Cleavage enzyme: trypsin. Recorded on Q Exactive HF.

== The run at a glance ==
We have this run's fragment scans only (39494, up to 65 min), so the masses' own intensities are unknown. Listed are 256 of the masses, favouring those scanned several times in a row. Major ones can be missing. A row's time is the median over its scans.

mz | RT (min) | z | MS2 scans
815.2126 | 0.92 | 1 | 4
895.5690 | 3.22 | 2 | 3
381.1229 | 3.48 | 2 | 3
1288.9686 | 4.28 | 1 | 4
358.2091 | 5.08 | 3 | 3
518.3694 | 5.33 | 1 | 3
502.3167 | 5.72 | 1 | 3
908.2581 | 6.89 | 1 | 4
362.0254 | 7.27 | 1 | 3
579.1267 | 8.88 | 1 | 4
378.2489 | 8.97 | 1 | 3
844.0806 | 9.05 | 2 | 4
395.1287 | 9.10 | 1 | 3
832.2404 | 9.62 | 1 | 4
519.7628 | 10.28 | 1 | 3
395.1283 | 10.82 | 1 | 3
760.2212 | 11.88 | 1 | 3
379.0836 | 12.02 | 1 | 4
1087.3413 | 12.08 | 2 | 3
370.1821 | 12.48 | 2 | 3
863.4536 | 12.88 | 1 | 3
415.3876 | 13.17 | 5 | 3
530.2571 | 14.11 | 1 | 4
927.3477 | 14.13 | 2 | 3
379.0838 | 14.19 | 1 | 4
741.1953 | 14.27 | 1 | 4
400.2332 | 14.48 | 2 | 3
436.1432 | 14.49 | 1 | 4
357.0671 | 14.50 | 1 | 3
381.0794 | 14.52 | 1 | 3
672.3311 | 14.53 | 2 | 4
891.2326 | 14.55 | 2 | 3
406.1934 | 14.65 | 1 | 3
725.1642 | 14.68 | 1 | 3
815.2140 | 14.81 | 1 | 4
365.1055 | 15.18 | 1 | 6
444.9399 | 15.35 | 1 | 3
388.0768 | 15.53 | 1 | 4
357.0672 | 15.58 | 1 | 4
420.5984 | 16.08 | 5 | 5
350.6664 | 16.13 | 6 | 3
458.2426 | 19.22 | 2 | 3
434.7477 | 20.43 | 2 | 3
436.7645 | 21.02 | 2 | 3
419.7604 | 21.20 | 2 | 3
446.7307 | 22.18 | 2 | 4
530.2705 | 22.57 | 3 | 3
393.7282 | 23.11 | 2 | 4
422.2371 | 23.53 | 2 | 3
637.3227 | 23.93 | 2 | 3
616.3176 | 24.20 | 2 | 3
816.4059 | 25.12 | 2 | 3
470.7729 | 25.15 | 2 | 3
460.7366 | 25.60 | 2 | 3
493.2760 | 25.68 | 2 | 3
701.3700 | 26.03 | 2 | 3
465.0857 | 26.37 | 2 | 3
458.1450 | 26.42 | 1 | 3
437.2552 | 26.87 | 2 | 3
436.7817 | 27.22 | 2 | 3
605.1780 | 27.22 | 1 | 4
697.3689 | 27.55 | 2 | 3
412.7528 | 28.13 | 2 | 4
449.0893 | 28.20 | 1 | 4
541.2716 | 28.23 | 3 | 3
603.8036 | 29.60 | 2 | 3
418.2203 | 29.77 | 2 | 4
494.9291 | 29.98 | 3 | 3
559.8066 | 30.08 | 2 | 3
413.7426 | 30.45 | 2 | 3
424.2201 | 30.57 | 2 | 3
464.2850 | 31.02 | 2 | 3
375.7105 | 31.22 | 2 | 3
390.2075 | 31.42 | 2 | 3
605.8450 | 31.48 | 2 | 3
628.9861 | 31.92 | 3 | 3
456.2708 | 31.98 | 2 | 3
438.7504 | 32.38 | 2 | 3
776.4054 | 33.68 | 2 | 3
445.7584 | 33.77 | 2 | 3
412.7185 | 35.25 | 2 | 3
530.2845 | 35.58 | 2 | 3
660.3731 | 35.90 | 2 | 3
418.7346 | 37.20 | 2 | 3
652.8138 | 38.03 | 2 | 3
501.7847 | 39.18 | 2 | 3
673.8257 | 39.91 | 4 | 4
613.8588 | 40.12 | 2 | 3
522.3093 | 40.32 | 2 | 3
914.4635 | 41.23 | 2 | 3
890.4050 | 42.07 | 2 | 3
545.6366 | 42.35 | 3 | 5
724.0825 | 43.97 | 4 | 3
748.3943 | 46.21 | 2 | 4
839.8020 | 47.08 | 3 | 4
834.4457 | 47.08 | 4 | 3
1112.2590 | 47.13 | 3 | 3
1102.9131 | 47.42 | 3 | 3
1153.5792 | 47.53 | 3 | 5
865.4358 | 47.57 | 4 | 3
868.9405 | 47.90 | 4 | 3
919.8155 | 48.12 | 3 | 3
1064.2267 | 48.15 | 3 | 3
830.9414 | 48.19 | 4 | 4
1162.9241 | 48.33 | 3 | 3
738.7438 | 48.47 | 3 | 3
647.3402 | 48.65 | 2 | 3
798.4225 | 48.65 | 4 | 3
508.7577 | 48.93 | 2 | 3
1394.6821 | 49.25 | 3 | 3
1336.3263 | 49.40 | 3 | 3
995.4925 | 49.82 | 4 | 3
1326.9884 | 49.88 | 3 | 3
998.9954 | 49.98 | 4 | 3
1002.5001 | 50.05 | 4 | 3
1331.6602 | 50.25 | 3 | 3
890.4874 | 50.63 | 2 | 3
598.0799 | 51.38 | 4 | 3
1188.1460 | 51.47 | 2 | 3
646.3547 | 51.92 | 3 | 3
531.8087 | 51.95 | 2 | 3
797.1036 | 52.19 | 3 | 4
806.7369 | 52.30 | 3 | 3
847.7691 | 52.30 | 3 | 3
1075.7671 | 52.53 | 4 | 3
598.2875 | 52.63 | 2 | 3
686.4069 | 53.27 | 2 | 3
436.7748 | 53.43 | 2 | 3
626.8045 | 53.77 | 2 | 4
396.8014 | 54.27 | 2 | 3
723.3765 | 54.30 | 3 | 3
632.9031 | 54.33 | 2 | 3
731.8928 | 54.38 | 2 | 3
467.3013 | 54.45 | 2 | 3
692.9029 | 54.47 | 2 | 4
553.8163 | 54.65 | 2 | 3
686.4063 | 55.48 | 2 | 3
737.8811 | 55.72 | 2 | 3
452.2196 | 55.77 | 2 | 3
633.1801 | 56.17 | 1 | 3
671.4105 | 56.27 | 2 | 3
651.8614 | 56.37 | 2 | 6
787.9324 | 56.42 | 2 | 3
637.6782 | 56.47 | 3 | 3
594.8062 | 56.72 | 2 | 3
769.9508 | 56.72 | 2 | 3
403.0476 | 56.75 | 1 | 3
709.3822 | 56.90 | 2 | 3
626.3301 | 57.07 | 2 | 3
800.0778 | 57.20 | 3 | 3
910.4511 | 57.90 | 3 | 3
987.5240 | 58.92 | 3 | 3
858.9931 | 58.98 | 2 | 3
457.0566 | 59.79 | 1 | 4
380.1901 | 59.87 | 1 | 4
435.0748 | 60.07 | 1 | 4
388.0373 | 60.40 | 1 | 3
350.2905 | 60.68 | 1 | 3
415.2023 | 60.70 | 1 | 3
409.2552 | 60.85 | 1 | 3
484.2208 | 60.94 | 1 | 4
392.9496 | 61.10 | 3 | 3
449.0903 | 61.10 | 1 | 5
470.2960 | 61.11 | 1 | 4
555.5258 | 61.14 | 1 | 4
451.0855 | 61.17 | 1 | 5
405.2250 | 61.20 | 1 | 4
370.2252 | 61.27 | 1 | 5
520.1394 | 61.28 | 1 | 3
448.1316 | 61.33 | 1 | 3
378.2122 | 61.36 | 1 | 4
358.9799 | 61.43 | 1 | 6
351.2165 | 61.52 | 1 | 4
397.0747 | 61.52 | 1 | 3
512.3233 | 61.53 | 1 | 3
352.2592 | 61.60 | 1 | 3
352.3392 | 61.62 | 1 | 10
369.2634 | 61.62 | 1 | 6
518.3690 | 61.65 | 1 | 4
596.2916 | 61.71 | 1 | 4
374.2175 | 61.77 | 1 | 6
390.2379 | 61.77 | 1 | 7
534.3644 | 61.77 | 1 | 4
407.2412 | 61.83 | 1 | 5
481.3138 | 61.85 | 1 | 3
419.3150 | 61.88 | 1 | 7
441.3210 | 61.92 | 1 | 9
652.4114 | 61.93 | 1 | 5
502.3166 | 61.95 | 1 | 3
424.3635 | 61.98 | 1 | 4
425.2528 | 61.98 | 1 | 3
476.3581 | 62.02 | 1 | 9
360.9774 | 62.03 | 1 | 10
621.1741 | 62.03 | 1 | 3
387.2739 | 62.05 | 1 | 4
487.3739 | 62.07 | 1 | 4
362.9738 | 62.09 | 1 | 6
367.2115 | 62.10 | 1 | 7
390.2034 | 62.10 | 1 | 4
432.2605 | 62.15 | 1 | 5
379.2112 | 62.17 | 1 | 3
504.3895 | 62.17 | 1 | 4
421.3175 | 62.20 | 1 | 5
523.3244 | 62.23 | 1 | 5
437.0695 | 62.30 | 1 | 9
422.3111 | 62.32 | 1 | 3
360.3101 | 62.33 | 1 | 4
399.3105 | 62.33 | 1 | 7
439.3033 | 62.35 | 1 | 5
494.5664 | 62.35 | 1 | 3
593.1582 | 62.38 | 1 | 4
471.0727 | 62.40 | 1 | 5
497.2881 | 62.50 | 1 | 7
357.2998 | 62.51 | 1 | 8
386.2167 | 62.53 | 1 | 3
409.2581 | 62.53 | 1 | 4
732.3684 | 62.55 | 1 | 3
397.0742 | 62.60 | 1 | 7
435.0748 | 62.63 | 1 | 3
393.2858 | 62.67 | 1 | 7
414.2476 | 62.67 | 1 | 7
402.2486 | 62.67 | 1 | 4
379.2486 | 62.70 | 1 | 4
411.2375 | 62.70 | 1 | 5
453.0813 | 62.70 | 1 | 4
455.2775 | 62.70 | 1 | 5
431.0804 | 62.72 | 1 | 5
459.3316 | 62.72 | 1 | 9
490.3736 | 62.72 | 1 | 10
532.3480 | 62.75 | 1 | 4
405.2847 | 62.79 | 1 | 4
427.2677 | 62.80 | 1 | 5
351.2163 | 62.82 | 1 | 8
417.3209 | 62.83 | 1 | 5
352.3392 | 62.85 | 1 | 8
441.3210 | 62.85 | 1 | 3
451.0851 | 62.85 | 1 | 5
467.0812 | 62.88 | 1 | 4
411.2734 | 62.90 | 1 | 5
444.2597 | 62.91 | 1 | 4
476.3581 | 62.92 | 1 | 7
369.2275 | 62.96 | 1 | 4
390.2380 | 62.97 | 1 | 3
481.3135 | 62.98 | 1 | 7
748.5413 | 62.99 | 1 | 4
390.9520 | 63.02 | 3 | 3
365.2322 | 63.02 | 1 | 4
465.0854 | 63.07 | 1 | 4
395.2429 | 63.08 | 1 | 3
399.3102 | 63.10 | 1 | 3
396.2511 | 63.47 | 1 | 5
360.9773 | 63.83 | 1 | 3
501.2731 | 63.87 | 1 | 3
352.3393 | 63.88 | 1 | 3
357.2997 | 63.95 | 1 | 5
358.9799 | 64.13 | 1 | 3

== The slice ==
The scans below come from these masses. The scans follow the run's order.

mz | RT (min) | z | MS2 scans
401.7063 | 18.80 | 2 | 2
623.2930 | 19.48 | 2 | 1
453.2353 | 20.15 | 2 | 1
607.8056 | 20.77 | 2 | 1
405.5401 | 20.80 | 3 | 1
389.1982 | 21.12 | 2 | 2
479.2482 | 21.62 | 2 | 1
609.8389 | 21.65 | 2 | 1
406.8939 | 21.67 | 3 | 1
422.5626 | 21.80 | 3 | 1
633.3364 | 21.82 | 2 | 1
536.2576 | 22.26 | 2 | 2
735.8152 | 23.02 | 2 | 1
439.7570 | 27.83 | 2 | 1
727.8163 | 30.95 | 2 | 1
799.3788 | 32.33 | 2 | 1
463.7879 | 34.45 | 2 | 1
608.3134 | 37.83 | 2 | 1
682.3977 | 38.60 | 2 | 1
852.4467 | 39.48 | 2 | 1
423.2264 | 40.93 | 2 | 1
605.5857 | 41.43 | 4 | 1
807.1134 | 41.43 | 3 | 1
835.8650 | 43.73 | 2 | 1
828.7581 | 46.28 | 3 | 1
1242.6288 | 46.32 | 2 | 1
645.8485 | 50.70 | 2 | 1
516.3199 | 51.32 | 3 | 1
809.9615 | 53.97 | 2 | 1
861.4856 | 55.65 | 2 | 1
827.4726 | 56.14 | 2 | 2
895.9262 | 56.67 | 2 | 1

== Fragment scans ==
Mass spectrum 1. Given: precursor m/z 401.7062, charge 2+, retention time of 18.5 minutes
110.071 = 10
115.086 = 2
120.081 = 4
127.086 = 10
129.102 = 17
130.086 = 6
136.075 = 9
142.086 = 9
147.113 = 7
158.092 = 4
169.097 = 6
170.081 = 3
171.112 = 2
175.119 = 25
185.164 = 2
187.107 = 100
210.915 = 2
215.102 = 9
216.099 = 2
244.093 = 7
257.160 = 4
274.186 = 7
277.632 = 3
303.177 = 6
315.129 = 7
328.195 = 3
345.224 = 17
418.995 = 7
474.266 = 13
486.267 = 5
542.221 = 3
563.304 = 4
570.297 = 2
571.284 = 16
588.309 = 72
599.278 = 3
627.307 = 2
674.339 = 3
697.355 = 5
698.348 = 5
Sequence: DVNEAVR
Estimated probability: 0.99
Also possible: none found
Fragment assignments: 175.119 = y1, 274.186 = y2, 345.224 = y3, 474.266 = y4, 588.309 = y5, 215.102 = b2, 158.092 = y1-NH3, 257.160 = y2-NH3, 328.195 = y3-NH3, 570.297 = y5-H2O, 571.284 = y5-NH3, 187.107 = a2, 171.112 = int. AV, 216.099 = int. NE-CO, 244.093 = int. NE, 315.129 = int. NEA

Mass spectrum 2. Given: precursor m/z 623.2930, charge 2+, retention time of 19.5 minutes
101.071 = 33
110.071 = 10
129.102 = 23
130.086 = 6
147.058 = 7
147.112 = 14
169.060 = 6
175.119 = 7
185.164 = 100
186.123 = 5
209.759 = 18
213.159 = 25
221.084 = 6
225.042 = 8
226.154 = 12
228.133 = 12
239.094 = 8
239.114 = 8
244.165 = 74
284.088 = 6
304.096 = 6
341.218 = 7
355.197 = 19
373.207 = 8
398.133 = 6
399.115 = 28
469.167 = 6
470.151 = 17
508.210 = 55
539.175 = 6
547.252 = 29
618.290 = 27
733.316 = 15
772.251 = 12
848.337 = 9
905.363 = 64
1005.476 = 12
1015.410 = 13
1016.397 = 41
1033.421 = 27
Sequence: LVQGDDAC[+71.0371]EPK
Estimated probability: 0.90
Also possible: none found
Fragment assignments: 147.112 = y1, 244.165 = y2, 373.207 = y3, 547.252 = y4, 618.290 = y5, 733.316 = y6, 848.337 = y7, 905.363 = y8, 1033.421 = y9, 213.159 = b2, 341.218 = b3, 129.102 = y1-H2O, 130.086 = y1-NH3, 226.154 = y2-H2O, 355.197 = y3-H2O, 1015.410 = y9-H2O, 1016.397 = y9-NH3, 508.210 = y9-H2O++, 185.164 = a2, 228.133 = int. VQ, 304.096 = int. C[+71.0371]E, 101.071 = immonium Q

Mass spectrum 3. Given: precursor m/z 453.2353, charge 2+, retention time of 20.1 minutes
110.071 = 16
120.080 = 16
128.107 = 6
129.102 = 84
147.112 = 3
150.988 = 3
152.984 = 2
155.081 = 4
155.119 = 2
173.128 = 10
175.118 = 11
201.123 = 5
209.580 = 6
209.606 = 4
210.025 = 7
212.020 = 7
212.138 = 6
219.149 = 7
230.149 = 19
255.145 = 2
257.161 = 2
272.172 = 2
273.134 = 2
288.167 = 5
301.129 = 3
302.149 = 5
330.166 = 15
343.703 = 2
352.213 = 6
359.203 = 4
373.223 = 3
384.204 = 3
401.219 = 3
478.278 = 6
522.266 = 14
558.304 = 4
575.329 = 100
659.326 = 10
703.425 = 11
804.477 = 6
Sequence: FVHYSPR
Estimated probability: 0.98
Also possible: none found
Fragment assignments: 175.118 = y1, 272.172 = y2, 359.203 = y3, 522.266 = y4, 659.326 = y5, 330.166 = y5++, 384.204 = b3, 255.145 = y2-NH3, 219.149 = a2, 110.071 = immonium H, 120.080 = immonium F

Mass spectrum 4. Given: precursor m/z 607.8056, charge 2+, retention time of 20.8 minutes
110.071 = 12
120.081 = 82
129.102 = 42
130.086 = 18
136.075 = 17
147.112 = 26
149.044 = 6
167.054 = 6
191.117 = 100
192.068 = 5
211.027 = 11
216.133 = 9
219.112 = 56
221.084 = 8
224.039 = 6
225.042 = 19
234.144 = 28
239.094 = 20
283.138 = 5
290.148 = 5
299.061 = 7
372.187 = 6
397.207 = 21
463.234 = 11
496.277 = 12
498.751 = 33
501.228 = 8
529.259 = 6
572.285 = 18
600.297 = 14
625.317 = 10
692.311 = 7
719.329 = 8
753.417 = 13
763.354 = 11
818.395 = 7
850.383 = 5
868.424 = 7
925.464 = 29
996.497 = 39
Sequence: AFAGDKEVYSK
Estimated probability: 0.99
Also possible: none found
Fragment assignments: 147.112 = y1, 234.144 = y2, 397.207 = y3, 496.277 = y4, 625.317 = y5, 753.417 = y6, 925.464 = y8, 463.234 = y8++, 996.497 = y9, 498.751 = y9++, 572.285 = y10++, 219.112 = b2, 290.148 = b3, 719.329 = b7, 818.395 = b8, 129.102 = y1-H2O, 130.086 = y1-NH3, 216.133 = y2-H2O, 191.117 = a2, 372.187 = int. AGDK, 120.081 = immonium F, 136.075 = immonium Y

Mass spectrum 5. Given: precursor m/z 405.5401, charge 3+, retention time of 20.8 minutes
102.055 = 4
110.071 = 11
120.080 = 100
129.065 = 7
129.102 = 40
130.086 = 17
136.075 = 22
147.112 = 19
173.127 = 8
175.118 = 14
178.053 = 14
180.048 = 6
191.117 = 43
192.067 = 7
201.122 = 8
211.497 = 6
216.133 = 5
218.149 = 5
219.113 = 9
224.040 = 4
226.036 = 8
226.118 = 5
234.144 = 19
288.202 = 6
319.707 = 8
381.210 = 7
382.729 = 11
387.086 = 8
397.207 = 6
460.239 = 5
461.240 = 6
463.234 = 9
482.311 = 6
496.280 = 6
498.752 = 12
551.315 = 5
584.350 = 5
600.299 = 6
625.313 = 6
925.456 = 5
The same neutral mass as scan 4, at another charge and at about the same time. Shared peaks include that scan's y1, y2, y3, y4, y5, y8, y8++ and y9++.
Sequence: AFAGDKEVYSK
Estimated probability: 0.99
Also possible: none found
Fragment assignments: 147.112 = y1, 234.144 = y2, 397.207 = y3, 496.280 = y4, 625.313 = y5, 925.456 = y8, 463.234 = y8++, 498.752 = y9++, 219.113 = b2, 129.102 = y1-H2O, 130.086 = y1-NH3, 216.133 = y2-H2O, 191.117 = a2, 129.065 = int. AG, 102.055 = immonium E, 120.080 = immonium F, 136.075 = immonium Y

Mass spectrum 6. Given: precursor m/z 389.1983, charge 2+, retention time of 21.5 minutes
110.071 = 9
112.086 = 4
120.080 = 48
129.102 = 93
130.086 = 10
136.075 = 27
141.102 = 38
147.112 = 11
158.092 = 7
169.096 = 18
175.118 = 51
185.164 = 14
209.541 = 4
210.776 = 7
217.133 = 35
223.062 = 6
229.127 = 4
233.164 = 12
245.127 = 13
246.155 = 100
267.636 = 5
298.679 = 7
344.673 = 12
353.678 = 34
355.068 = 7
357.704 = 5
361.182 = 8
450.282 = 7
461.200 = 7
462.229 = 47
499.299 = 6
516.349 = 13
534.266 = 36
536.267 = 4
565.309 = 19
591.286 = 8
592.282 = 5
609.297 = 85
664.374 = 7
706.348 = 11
Sequence: APFTDAR
Estimated probability: 0.99
Also possible: none found
Fragment assignments: 175.118 = y1, 246.155 = y2, 361.182 = y3, 462.229 = y4, 609.297 = y5, 706.348 = y6, 353.678 = y6++, 169.096 = b2, 158.092 = y1-NH3, 229.127 = y2-NH3, 591.286 = y5-H2O, 344.673 = y6-H2O++, 141.102 = a2, 217.133 = int. PF-CO, 245.127 = int. PF, 461.200 = int. PFTD, 112.086 = immonium R-NH3, 120.080 = immonium F

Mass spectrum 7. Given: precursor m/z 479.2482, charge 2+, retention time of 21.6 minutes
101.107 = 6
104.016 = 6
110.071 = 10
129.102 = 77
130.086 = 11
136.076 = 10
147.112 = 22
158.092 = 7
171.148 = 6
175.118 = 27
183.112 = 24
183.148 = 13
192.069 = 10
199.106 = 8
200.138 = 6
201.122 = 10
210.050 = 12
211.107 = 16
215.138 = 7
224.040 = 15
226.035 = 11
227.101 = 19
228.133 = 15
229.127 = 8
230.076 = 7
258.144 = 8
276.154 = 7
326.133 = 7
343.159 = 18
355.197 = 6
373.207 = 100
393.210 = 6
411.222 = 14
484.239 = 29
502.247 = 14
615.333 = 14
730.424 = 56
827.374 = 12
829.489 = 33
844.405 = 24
Sequence: LNDIEPEK
Estimated probability: 0.99
Also possible: none found
Fragment assignments: 147.112 = y1, 276.154 = y2, 373.207 = y3, 502.247 = y4, 615.333 = y5, 844.405 = y7, 228.133 = b2, 343.159 = b3, 129.102 = y1-H2O, 130.086 = y1-NH3, 258.144 = y2-H2O, 355.197 = y3-H2O, 484.239 = y4-H2O, 827.374 = y7-NH3, 211.107 = b2-NH3, 326.133 = b3-NH3, 200.138 = a2, 199.106 = int. EP-CO, 227.101 = int. EP, 230.076 = int. ND, 101.107 = immonium K

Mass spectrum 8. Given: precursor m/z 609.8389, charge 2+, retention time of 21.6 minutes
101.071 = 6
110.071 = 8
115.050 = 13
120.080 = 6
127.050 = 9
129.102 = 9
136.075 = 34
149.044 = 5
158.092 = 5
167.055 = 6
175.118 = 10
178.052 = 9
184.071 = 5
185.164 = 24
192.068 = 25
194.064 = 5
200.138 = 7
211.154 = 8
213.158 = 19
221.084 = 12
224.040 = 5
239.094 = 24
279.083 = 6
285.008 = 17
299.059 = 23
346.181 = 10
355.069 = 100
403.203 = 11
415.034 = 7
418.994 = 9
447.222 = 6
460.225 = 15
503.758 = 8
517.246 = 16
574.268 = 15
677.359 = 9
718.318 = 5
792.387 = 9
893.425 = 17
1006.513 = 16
Sequence: LVLTDSTGEKR
Estimated probability: 0.99
Also possible: none found
Fragment assignments: 175.118 = y1, 677.359 = y6, 792.387 = y7, 893.425 = y8, 447.222 = y8++, 1006.513 = y9, 503.758 = y9++, 213.158 = b2, 158.092 = y1-NH3, 185.164 = a2

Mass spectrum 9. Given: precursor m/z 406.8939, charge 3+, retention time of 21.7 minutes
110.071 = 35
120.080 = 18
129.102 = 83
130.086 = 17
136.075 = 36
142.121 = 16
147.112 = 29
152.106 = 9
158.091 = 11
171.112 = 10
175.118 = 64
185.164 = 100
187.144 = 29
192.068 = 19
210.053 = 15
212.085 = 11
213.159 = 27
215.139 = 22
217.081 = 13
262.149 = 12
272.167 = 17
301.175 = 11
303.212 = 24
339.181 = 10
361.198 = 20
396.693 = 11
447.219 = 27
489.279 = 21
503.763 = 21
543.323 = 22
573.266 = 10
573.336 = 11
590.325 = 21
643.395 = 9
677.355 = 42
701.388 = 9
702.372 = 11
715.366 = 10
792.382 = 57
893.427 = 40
Same neutral mass as scan 8, at another charge and at about the same time. Shared peaks include that scan's b2, y1, y6, y7, y8, y8++ and y9++.
Sequence: LVLTDSTGEKR
Estimated probability: 0.99
Also possible: none found
Fragment assignments: 175.118 = y1, 303.212 = y2, 489.279 = y4, 590.325 = y5, 677.355 = y6, 339.181 = y6++, 792.382 = y7, 396.693 = y7++, 893.427 = y8, 447.219 = y8++, 503.763 = y9++, 213.159 = b2, 158.091 = y1-NH3, 185.164 = a2, 187.144 = int. LT-CO, 215.139 = int. LT, 217.081 = int. TD

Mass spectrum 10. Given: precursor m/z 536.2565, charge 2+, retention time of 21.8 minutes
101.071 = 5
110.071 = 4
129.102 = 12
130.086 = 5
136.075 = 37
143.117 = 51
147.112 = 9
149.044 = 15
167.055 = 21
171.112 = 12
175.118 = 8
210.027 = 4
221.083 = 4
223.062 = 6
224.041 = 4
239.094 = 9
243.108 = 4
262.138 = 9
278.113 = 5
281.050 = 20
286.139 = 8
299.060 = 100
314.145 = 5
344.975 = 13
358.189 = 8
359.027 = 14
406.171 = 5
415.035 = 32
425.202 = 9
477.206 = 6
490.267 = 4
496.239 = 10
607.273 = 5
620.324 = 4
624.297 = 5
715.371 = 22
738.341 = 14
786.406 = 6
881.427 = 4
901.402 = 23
Sequence: AVYNQAYDK
Estimated probability: 0.99
Also possible: none found
Fragment assignments: 147.112 = y1, 262.138 = y2, 425.202 = y3, 496.239 = y4, 624.297 = y5, 738.341 = y6, 901.402 = y7, 171.112 = b2, 129.102 = y1-H2O, 130.086 = y1-NH3, 607.273 = y5-NH3, 143.117 = a2, 314.145 = int. NQA, 406.171 = int. YNQ, 477.206 = int. YNQA, 101.071 = immonium Q, 136.075 = immonium Y

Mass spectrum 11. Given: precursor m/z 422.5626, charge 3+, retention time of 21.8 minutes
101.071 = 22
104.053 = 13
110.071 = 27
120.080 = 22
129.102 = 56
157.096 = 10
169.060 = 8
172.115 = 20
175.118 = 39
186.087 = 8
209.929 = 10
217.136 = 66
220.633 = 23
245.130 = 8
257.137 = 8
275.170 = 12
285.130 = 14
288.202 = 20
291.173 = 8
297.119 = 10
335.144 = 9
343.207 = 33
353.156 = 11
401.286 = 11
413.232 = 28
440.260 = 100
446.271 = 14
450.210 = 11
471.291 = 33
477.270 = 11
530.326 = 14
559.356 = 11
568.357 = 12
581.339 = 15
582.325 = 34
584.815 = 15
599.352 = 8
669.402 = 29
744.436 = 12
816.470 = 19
Sequence: PSQHFTKPPAR
Estimated probability: 0.99
Also possible: none found
Fragment assignments: 175.118 = y1, 343.207 = y3, 440.260 = y4, 220.633 = y4++, 568.357 = y5, 669.402 = y6, 816.470 = y7, 477.270 = y8++, 584.815 = y10++, 450.210 = b4, 157.096 = a2, 335.144 = int. SQH-H2O, 353.156 = int. SQH, 101.071 = immonium Q, 110.071 = immonium H, 120.080 = immonium F

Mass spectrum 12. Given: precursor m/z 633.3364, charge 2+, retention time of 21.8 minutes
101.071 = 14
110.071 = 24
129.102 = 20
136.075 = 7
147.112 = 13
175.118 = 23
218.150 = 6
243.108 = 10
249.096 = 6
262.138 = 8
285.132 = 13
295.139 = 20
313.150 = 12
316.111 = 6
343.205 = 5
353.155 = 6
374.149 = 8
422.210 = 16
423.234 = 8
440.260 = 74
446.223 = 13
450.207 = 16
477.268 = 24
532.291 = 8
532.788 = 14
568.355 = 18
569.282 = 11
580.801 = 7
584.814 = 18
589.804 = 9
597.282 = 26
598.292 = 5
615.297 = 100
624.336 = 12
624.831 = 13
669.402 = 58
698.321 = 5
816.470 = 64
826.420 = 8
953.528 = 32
The same neutral mass as scan 11, at another charge and at about the same time. Shared peaks include that scan's y1, y3, y4, y5, y6, y7, y8++ and y10++.
Sequence: PSQHFTKPPAR
Estimated probability: 0.90
Also possible: none found
Fragment assignments: 175.118 = y1, 343.205 = y3, 440.260 = y4, 568.355 = y5, 669.402 = y6, 816.470 = y7, 953.528 = y8, 477.268 = y8++, 584.814 = y10++, 313.150 = b3, 450.207 = b4, 597.282 = b5, 698.321 = b6, 826.420 = b7, 423.234 = y4-NH3, 532.291 = y9-H2O++, 532.788 = y9-NH3++, 295.139 = b3-H2O, 422.210 = a4, 569.282 = a5, 624.336 = precursor-H2O++, 624.831 = precursor-NH3++, 285.132 = int. HF, 353.155 = int. SQH, 101.071 = immonium Q, 110.071 = immonium H

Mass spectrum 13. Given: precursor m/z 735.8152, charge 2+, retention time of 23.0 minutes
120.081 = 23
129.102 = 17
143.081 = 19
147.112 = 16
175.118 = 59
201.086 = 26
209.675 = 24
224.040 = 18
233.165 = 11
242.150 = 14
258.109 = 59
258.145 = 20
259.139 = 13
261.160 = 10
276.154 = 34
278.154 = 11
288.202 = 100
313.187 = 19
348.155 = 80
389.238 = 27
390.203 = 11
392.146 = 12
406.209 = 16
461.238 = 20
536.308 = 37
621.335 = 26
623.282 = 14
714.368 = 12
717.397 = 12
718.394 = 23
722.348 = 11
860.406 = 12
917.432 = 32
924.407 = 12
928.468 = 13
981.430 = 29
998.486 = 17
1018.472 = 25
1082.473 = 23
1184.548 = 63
Sequence: AADMTGSDVEAM[Oxidation]TR
Estimated probability: 0.99
Also possible: none found
Fragment assignments: 175.118 = y1, 623.282 = y5, 722.348 = y6, 924.407 = y8, 981.430 = y9, 1082.473 = y10, 143.081 = b2, 258.109 = b3, 259.139 = y2-NH3, 860.406 = y8-CH4SO, 917.432 = y9-CH4SO, 1018.472 = y10-CH4SO

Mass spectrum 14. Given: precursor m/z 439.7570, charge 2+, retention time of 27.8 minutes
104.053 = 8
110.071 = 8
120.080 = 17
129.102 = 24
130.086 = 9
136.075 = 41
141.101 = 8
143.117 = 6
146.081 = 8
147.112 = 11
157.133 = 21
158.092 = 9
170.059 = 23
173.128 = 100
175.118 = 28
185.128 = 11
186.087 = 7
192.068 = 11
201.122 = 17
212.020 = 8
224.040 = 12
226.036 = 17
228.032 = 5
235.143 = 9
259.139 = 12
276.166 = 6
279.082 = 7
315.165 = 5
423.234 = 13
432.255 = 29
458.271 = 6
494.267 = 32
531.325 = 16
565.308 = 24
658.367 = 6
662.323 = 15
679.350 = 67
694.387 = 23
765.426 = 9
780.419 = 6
Sequence: LAYVGVTR
Estimated probability: 0.99
Also possible: none found
Fragment assignments: 175.118 = y1, 276.166 = y2, 432.255 = y4, 531.325 = y5, 694.387 = y6, 765.426 = y7, 185.128 = b2, 158.092 = y1-NH3, 259.139 = y2-NH3, 157.133 = a2, 136.075 = immonium Y
Probably co-isolated: SLNAAFTR (2+), giving 201.122 = b2, 315.165 = b3, 423.234 = y3, 494.267 = y4, 565.308 = y5, 679.350 = y6

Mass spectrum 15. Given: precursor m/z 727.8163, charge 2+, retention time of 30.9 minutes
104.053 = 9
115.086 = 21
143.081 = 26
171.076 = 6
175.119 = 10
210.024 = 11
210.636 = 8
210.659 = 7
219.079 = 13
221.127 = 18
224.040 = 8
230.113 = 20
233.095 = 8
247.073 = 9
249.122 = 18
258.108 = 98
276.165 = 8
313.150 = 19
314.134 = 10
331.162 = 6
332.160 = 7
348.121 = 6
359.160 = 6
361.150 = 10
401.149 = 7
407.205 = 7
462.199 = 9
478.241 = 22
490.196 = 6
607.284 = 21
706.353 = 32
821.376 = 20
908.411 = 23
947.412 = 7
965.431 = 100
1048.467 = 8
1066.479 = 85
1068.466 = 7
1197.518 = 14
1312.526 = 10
Compared with scan 13, this peptide measures about 16.00 Da lighter. Shared peaks include scan 13's b2, b3 and y1. Shifted by that mass: scan 13's y5 to 607.284, y6 to 706.353, y8 to 908.411, y9 to 965.431, y10 to 1066.479.
Sequence: AADMTGSDVEAMTR
Estimated probability: 0.99
Also possible: none found
Fragment assignments: 175.119 = y1, 276.165 = y2, 407.205 = y3, 478.241 = y4, 607.284 = y5, 706.353 = y6, 821.376 = y7, 908.411 = y8, 965.431 = y9, 1066.479 = y10, 1197.518 = y11, 143.081 = b2, 258.108 = b3, 490.196 = b5, 947.412 = y9-H2O, 1048.467 = y10-H2O, 115.086 = a2, 230.113 = a3, 462.199 = a5, 219.079 = int. DM-CO, 233.095 = int. MT, 247.073 = int. DM, 348.121 = int. DMT, 104.053 = immonium M

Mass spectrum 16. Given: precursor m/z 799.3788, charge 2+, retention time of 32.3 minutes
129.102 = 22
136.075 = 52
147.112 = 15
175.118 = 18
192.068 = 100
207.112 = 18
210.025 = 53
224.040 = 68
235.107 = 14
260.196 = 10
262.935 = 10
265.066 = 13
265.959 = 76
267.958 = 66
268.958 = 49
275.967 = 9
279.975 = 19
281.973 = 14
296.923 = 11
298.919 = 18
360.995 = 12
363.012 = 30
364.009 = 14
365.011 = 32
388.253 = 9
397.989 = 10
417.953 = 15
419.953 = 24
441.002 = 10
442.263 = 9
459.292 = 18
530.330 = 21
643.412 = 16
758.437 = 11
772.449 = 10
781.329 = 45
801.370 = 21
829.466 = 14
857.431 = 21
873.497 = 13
Sequence: YANNDM[Oxidation]TELAAQLK
Estimated probability: 0.99
Also possible: none found
Fragment assignments: 147.112 = y1, 260.196 = y2, 388.253 = y3, 459.292 = y4, 530.330 = y5, 643.412 = y6, 772.449 = y7, 873.497 = y8, 235.107 = b2, 129.102 = y1-H2O, 442.263 = y4-NH3, 207.112 = a2, 136.075 = immonium Y

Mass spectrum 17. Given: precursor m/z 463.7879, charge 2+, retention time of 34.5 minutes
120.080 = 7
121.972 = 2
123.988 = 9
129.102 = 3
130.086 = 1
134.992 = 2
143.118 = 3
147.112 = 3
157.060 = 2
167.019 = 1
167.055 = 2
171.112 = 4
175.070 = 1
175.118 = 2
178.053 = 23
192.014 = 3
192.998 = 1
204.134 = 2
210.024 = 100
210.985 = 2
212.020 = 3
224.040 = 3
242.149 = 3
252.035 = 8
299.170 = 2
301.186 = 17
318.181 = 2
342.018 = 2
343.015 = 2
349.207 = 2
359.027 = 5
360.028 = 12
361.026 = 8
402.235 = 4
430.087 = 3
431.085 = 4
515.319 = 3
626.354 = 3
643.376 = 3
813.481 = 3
Sequence: LGLQLTPGK
Estimated probability: 0.99
Also possible: none found
Fragment assignments: 147.112 = y1, 204.134 = y2, 301.186 = y3, 402.235 = y4, 515.319 = y5, 643.376 = y6, 813.481 = y8, 171.112 = b2, 129.102 = y1-H2O, 130.086 = y1-NH3, 626.354 = y6-NH3, 143.118 = a2

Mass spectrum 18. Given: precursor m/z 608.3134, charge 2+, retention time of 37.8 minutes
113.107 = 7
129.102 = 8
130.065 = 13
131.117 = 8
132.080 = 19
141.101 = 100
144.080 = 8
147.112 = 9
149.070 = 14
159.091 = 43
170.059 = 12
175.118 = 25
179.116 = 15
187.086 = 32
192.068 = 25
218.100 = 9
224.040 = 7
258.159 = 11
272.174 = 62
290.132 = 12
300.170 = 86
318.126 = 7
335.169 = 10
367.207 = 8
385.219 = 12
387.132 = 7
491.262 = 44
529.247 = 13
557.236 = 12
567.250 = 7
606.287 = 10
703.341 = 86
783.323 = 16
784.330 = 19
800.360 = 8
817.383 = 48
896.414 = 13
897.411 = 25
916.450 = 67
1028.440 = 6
Sequence: LWVNPDC[+71.0371]GLK
Estimated probability: 0.90
Also possible: none found
Fragment assignments: 147.112 = y1, 491.262 = y4, 606.287 = y5, 703.341 = y6, 817.383 = y7, 916.450 = y8, 300.170 = b2, 129.102 = y1-H2O, 800.360 = y7-NH3, 272.174 = a2, 387.132 = int. PDC[+71.0371], 557.236 = int. PDC[+71.0371]GL, 159.091 = immonium W

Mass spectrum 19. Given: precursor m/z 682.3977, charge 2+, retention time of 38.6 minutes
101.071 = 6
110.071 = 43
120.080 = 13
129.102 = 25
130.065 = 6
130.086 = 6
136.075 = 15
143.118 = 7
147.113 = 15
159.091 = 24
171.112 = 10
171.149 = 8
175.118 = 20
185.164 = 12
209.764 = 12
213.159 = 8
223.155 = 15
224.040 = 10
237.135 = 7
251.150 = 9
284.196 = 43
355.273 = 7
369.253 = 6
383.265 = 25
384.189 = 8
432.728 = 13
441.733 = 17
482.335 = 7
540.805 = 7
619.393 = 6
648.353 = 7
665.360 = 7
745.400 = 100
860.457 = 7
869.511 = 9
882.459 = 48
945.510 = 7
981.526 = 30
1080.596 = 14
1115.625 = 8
Sequence: GLIVVHPMTALGR
Estimated probability: 0.99
Also possible: none found
Fragment assignments: 175.118 = y1, 648.353 = y6, 745.400 = y7, 882.459 = y8, 441.733 = y8++, 981.526 = y9, 1080.596 = y10, 540.805 = y10++, 171.112 = b2, 284.196 = b3, 383.265 = b4, 482.335 = b5, 619.393 = b6, 432.728 = y8-H2O++, 143.118 = a2, 185.164 = int. IV-CO, 213.159 = int. IV, 237.135 = int. VH, 110.071 = immonium H

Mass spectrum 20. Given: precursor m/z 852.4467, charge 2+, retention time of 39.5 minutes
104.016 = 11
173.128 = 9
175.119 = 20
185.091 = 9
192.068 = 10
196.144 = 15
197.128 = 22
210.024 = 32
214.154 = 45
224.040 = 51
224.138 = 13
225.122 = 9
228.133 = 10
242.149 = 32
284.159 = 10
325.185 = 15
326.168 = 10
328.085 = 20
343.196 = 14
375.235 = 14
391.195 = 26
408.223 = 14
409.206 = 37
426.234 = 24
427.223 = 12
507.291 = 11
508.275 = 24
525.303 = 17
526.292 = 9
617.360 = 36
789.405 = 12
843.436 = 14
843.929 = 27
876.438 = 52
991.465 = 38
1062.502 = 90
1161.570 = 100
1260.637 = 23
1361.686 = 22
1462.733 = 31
Sequence: QLTTVVADSGDIESIR
Estimated probability: 0.99
Also possible: none found
Fragment assignments: 175.119 = y1, 375.235 = y3, 617.360 = y5, 789.405 = y7, 876.438 = y8, 991.465 = y9, 1062.502 = y10, 1161.570 = y11, 1260.637 = y12, 1361.686 = y13, 1462.733 = y14, 242.149 = b2, 343.196 = b3, 224.138 = b2-H2O, 225.122 = b2-NH3, 325.185 = b3-H2O, 326.168 = b3-NH3, 426.234 = b4-H2O, 525.303 = b5-H2O, 214.154 = a2, 843.436 = precursor-H2O++, 843.929 = precursor-NH3++

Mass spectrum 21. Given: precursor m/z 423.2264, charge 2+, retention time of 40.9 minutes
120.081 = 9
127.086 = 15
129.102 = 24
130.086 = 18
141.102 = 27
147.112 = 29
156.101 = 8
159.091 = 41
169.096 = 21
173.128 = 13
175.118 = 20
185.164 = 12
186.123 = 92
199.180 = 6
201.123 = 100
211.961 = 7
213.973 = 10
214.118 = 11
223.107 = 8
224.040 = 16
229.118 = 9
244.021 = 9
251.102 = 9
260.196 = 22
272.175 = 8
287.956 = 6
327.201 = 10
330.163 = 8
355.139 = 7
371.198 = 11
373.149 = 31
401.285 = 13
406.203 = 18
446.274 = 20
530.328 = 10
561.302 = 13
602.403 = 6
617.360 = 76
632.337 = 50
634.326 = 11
Sequence: NVADWLK
Estimated probability: 0.90
Also possible: none found
Fragment assignments: 147.112 = y1, 260.196 = y2, 446.274 = y3, 561.302 = y4, 632.337 = y5, 214.118 = b2, 129.102 = y1-H2O, 130.086 = y1-NH3, 186.123 = a2, 373.149 = int. ADW, 159.091 = immonium W

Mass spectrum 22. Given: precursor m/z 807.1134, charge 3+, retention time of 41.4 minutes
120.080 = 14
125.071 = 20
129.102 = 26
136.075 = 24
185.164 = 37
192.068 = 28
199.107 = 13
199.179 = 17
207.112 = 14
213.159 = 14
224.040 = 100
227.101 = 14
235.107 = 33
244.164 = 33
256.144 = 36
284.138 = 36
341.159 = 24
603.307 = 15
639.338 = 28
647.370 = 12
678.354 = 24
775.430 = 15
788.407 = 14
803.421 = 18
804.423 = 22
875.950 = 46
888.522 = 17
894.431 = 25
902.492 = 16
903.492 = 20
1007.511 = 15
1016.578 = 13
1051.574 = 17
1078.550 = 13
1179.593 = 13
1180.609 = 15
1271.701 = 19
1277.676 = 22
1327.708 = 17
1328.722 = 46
Sequence: LVGSLAKPPTYLTALSEPDKYR
Estimated probability: 0.90
Also possible: none found
Fragment assignments: 678.354 = y5, 894.431 = y7, 1007.511 = y8, 1078.550 = y9, 1179.593 = y10, 875.950 = y15++, 213.159 = b2, 185.164 = a2, 136.075 = immonium Y

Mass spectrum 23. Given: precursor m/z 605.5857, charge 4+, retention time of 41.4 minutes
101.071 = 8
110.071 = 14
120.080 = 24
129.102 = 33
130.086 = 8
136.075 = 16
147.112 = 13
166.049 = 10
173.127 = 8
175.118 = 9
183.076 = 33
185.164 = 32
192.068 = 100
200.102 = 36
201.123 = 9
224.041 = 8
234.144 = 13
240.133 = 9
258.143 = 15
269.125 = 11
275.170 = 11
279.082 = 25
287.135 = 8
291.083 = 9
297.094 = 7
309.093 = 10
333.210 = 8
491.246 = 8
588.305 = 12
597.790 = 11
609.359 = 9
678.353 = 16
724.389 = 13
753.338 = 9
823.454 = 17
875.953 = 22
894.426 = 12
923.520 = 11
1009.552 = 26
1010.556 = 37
The same neutral mass as scan 22, in a different charge state and at about the same time. Recurring here: scan 22's y5, y7 and y15++.
Sequence: LVGSLAKPPTYLTALSEPDKYR
Estimated probability: 0.60
Also possible: none found
Fragment assignments: 175.118 = y1, 678.353 = y5, 894.426 = y7, 875.953 = y15++, 185.164 = a2, 136.075 = immonium Y
Probably co-isolated: AQSVVDYLVSK (2+), giving 147.112 = y1, 200.102 = b2, 234.144 = y2, 287.135 = b3, 609.359 = y5, 724.389 = y6, 823.454 = y7, 1009.552 = y9

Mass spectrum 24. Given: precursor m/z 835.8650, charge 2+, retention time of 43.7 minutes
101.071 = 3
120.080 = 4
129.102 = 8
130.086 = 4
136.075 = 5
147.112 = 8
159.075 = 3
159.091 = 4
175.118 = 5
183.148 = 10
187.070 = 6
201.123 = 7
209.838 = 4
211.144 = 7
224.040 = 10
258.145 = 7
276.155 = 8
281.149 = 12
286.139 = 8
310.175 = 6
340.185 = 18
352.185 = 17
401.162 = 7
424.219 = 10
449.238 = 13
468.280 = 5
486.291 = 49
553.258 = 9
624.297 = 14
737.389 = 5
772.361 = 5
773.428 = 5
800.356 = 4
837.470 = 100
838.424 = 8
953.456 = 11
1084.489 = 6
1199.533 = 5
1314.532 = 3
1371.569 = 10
Sequence: ADLGDDMDTLAENYK
Estimated probability: 0.99
Also possible: none found
Fragment assignments: 147.112 = y1, 310.175 = y2, 424.219 = y3, 553.258 = y4, 624.297 = y5, 737.389 = y6, 838.424 = y7, 953.456 = y8, 1084.489 = y9, 1199.533 = y10, 1314.532 = y11, 1371.569 = y12, 800.356 = y14++, 187.070 = b2, 129.102 = y1-H2O, 130.086 = y1-NH3, 159.075 = a2, 286.139 = int. DLG, 136.075 = immonium Y

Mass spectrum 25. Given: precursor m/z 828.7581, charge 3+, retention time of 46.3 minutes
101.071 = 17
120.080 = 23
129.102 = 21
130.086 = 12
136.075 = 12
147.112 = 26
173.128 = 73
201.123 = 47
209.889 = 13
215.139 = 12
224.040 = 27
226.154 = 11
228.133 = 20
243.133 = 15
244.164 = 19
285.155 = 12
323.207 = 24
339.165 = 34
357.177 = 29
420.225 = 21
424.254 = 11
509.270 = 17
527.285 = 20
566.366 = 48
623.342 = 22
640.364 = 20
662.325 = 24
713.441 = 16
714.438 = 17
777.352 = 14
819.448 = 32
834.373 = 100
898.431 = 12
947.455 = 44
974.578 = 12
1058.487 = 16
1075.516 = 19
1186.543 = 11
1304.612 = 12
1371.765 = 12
Sequence: ELNLGILGGQNATQQIGDNQC[+71.0371]VK
Estimated probability: 0.90
Also possible: none found
Fragment assignments: 147.112 = y1, 420.225 = y3, 662.325 = y5, 777.352 = y6, 834.373 = y7, 947.455 = y8, 1075.516 = y9, 1304.612 = y11, 243.133 = b2, 357.177 = b3, 527.285 = b5, 640.364 = b6, 129.102 = y1-H2O, 130.086 = y1-NH3, 1058.487 = y9-NH3, 1186.543 = y10-NH3, 339.165 = b3-H2O, 509.270 = b5-H2O, 623.342 = b6-NH3, 215.139 = a2, 228.133 = int. LN, 285.155 = int. NLG, 101.071 = immonium Q

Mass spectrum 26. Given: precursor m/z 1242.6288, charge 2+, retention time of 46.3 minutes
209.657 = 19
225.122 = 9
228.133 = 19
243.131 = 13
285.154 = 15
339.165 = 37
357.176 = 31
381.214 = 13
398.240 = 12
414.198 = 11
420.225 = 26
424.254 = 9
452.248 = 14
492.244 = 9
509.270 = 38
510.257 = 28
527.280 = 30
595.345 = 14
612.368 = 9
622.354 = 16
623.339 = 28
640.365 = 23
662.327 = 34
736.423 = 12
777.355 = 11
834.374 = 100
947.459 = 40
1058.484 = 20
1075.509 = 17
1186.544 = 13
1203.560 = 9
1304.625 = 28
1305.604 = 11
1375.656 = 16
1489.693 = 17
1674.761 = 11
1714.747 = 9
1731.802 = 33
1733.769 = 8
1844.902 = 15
The same neutral mass as scan 25, at another charge and at about the same time. The peaks in common include scan 25's b6, y3, y5, y6, y7, y8, y9 and y11.
Sequence: ELNLGILGGQNATQQIGDNQC[+71.0371]VK
Estimated probability: 0.90
Also possible: none found
Fragment assignments: 420.225 = y3, 662.327 = y5, 777.355 = y6, 834.374 = y7, 947.459 = y8, 1075.509 = y9, 1203.560 = y10, 1304.625 = y11, 1375.656 = y12, 1489.693 = y13, 1674.761 = y15, 1731.802 = y16, 1844.902 = y17, 243.131 = b2, 357.176 = b3, 527.280 = b5, 640.365 = b6, 1058.484 = y9-NH3, 1186.544 = y10-NH3, 1714.747 = y16-NH3, 225.122 = b2-H2O, 339.165 = b3-H2O, 452.248 = b4-H2O, 509.270 = b5-H2O, 510.257 = b5-NH3, 622.354 = b6-H2O, 623.339 = b6-NH3, 736.423 = b7-NH3, 612.368 = a6, 228.133 = int. LN, 285.154 = int. NLG, 398.240 = int. LNLG, 414.198 = int. QIGD

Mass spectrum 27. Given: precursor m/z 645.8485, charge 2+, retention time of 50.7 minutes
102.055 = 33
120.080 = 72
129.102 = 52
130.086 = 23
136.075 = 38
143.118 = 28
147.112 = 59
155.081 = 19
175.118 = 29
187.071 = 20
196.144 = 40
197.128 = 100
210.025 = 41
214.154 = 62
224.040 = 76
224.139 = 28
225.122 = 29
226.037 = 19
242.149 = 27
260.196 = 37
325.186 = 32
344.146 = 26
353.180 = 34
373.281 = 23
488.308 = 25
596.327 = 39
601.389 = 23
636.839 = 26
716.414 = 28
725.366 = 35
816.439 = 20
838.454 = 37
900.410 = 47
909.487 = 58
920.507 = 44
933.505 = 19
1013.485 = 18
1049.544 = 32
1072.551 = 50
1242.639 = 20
Sequence: QLEGFDIDIIK
Estimated probability: 0.99
Also possible: none found
Fragment assignments: 147.112 = y1, 260.196 = y2, 373.281 = y3, 488.308 = y4, 601.389 = y5, 716.414 = y6, 920.507 = y8, 1049.544 = y9, 242.149 = b2, 129.102 = y1-H2O, 130.086 = y1-NH3, 224.139 = b2-H2O, 225.122 = b2-NH3, 353.180 = b3-H2O, 900.410 = b8-H2O, 1013.485 = b9-H2O, 214.154 = a2, 636.839 = precursor-H2O++, 187.071 = int. EG, 344.146 = int. DID, 102.055 = immonium E, 120.080 = immonium F
Probably co-isolated: QAGILAAAGLYALEHNVAR (3+), giving 175.118 = y1, 596.327 = y5, 725.366 = y6, 838.454 = y7, 909.487 = y8, 1072.551 = y9

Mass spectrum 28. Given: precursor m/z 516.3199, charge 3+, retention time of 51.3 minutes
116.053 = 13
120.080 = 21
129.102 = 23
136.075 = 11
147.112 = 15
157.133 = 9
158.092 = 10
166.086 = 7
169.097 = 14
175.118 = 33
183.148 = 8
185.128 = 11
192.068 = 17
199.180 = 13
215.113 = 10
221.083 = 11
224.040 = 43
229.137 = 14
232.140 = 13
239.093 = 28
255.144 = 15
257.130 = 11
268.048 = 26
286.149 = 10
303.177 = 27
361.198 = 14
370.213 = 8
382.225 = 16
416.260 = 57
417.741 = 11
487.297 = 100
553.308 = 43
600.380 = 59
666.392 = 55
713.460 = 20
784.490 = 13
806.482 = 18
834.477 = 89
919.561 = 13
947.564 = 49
Sequence: ALRPDIPALIALAGR
Estimated probability: 0.99
Also possible: none found
Fragment assignments: 175.118 = y1, 232.140 = y2, 303.177 = y3, 416.260 = y4, 487.297 = y5, 600.380 = y6, 713.460 = y7, 185.128 = b2, 553.308 = b5, 666.392 = b6, 382.225 = b7++, 834.477 = b8, 417.741 = b8++, 947.564 = b9, 158.092 = y1-NH3, 215.113 = y2-NH3, 286.149 = y3-NH3, 157.133 = a2, 806.482 = a8, 169.097 = int. PA

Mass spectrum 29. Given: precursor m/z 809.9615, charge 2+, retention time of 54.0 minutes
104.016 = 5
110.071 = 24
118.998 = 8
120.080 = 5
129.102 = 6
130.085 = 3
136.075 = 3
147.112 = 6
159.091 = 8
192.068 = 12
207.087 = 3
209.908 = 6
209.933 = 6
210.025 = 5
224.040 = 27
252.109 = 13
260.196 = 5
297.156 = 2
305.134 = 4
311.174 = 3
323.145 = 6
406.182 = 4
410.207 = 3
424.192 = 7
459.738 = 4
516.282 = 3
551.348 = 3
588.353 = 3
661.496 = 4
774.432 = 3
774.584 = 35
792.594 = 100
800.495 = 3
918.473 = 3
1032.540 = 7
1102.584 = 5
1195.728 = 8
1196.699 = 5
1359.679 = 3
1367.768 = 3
Sequence: HNATPAQVVLAWALK
Estimated probability: 0.90
Also possible: none found
Fragment assignments: 147.112 = y1, 260.196 = y2, 588.353 = y5, 800.495 = y7, 1195.728 = y11, 252.109 = b2, 323.145 = b3, 424.192 = b4, 410.207 = b8++, 918.473 = b9, 459.738 = b9++, 516.282 = b10++, 1102.584 = b11, 129.102 = y1-H2O, 130.085 = y1-NH3, 305.134 = b3-H2O, 406.182 = b4-H2O, 297.156 = int. PAQ, 110.071 = immonium H, 159.091 = immonium W

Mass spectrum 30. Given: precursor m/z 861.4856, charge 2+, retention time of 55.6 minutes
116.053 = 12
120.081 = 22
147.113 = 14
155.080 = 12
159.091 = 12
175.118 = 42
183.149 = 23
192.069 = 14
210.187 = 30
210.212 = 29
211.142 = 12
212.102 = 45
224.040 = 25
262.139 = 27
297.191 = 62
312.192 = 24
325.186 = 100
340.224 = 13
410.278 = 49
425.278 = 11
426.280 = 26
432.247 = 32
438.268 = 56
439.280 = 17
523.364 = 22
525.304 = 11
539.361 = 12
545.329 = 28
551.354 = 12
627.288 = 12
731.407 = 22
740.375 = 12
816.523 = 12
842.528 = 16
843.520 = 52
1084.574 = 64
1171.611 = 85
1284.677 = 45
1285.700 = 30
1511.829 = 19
Sequence: LPGGIISPQQWLGIDK
Estimated probability: 0.99
Also possible: none found
Fragment assignments: 147.113 = y1, 262.139 = y2, 432.247 = y4, 545.329 = y5, 731.407 = y6, 1084.574 = y9, 1171.611 = y10, 1284.677 = y11, 1511.829 = y14, 211.142 = b2, 325.186 = b4, 438.268 = b5, 551.354 = b6, 183.149 = a2, 297.191 = a4, 410.278 = a5, 155.080 = int. PG, 212.102 = int. PGG, 525.304 = int. PGGIIS, 159.091 = immonium W

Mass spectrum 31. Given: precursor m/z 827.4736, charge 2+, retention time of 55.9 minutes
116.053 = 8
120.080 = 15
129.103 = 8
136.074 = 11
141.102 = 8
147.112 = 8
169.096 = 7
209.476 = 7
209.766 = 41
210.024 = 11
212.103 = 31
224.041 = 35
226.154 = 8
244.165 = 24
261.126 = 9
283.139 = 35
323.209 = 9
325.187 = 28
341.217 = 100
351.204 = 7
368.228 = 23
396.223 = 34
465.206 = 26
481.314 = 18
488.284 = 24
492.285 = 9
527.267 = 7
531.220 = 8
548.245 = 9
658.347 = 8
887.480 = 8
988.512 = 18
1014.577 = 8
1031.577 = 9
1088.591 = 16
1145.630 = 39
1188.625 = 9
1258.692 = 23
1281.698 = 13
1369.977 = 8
Sequence: no confident match

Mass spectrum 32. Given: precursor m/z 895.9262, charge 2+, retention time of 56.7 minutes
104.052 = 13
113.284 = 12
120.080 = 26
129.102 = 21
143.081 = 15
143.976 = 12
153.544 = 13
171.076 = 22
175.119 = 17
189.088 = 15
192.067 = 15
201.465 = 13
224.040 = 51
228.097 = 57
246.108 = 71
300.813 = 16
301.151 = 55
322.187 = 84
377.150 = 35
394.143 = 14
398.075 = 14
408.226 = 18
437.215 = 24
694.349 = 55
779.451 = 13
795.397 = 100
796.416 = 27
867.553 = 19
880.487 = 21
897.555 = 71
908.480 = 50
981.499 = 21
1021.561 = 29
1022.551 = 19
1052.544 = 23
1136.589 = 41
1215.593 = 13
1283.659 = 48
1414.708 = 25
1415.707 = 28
Sequence: TSGMMFDLLTGTQNFK
Estimated probability: 0.99
Also possible: none found
Fragment assignments: 408.226 = y3, 694.349 = y6, 795.397 = y7, 908.480 = y8, 1021.561 = y9, 1136.589 = y10, 1283.659 = y11, 1414.708 = y12, 189.088 = b2, 246.108 = b3, 377.150 = b4, 129.102 = y1-H2O, 171.076 = b2-H2O, 228.097 = b3-H2O, 394.143 = int. MFD, 104.052 = immonium M, 120.080 = immonium F, 1415.707 = y12 iso1

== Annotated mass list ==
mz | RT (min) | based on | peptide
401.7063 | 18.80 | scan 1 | DVNEAVR
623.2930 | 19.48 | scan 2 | LVQGDDAC[+71.0371]EPK
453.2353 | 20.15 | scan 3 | FVHYSPR
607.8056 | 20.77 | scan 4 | AFAGDKEVYSK
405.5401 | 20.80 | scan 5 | AFAGDKEVYSK
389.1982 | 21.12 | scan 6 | APFTDAR
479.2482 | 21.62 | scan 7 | LNDIEPEK
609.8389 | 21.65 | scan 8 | LVLTDSTGEKR
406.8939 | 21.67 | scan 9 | LVLTDSTGEKR
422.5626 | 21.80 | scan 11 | PSQHFTKPPAR
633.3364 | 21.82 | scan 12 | PSQHFTKPPAR
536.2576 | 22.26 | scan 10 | AVYNQAYDK
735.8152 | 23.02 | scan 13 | AADMTGSDVEAM[Oxidation]TR
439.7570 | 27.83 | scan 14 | LAYVGVTR
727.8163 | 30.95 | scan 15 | AADMTGSDVEAMTR
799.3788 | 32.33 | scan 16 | YANNDM[Oxidation]TELAAQLK
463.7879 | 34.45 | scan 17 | LGLQLTPGK
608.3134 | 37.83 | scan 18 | LWVNPDC[+71.0371]GLK
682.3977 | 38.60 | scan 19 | GLIVVHPMTALGR
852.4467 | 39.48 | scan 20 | QLTTVVADSGDIESIR
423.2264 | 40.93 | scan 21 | NVADWLK
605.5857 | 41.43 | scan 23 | LVGSLAKPPTYLTALSEPDKYR (uncertain)
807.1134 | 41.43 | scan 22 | LVGSLAKPPTYLTALSEPDKYR
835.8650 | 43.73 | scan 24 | ADLGDDMDTLAENYK
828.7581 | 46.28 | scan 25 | ELNLGILGGQNATQQIGDNQC[+71.0371]VK
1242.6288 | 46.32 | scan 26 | ELNLGILGGQNATQQIGDNQC[+71.0371]VK
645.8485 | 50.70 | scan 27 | QLEGFDIDIIK
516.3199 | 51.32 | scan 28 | ALRPDIPALIALAGR
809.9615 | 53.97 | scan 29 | HNATPAQVVLAWALK
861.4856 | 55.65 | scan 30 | LPGGIISPQQWLGIDK
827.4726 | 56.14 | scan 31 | unknown
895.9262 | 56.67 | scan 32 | TSGMMFDLLTGTQNFK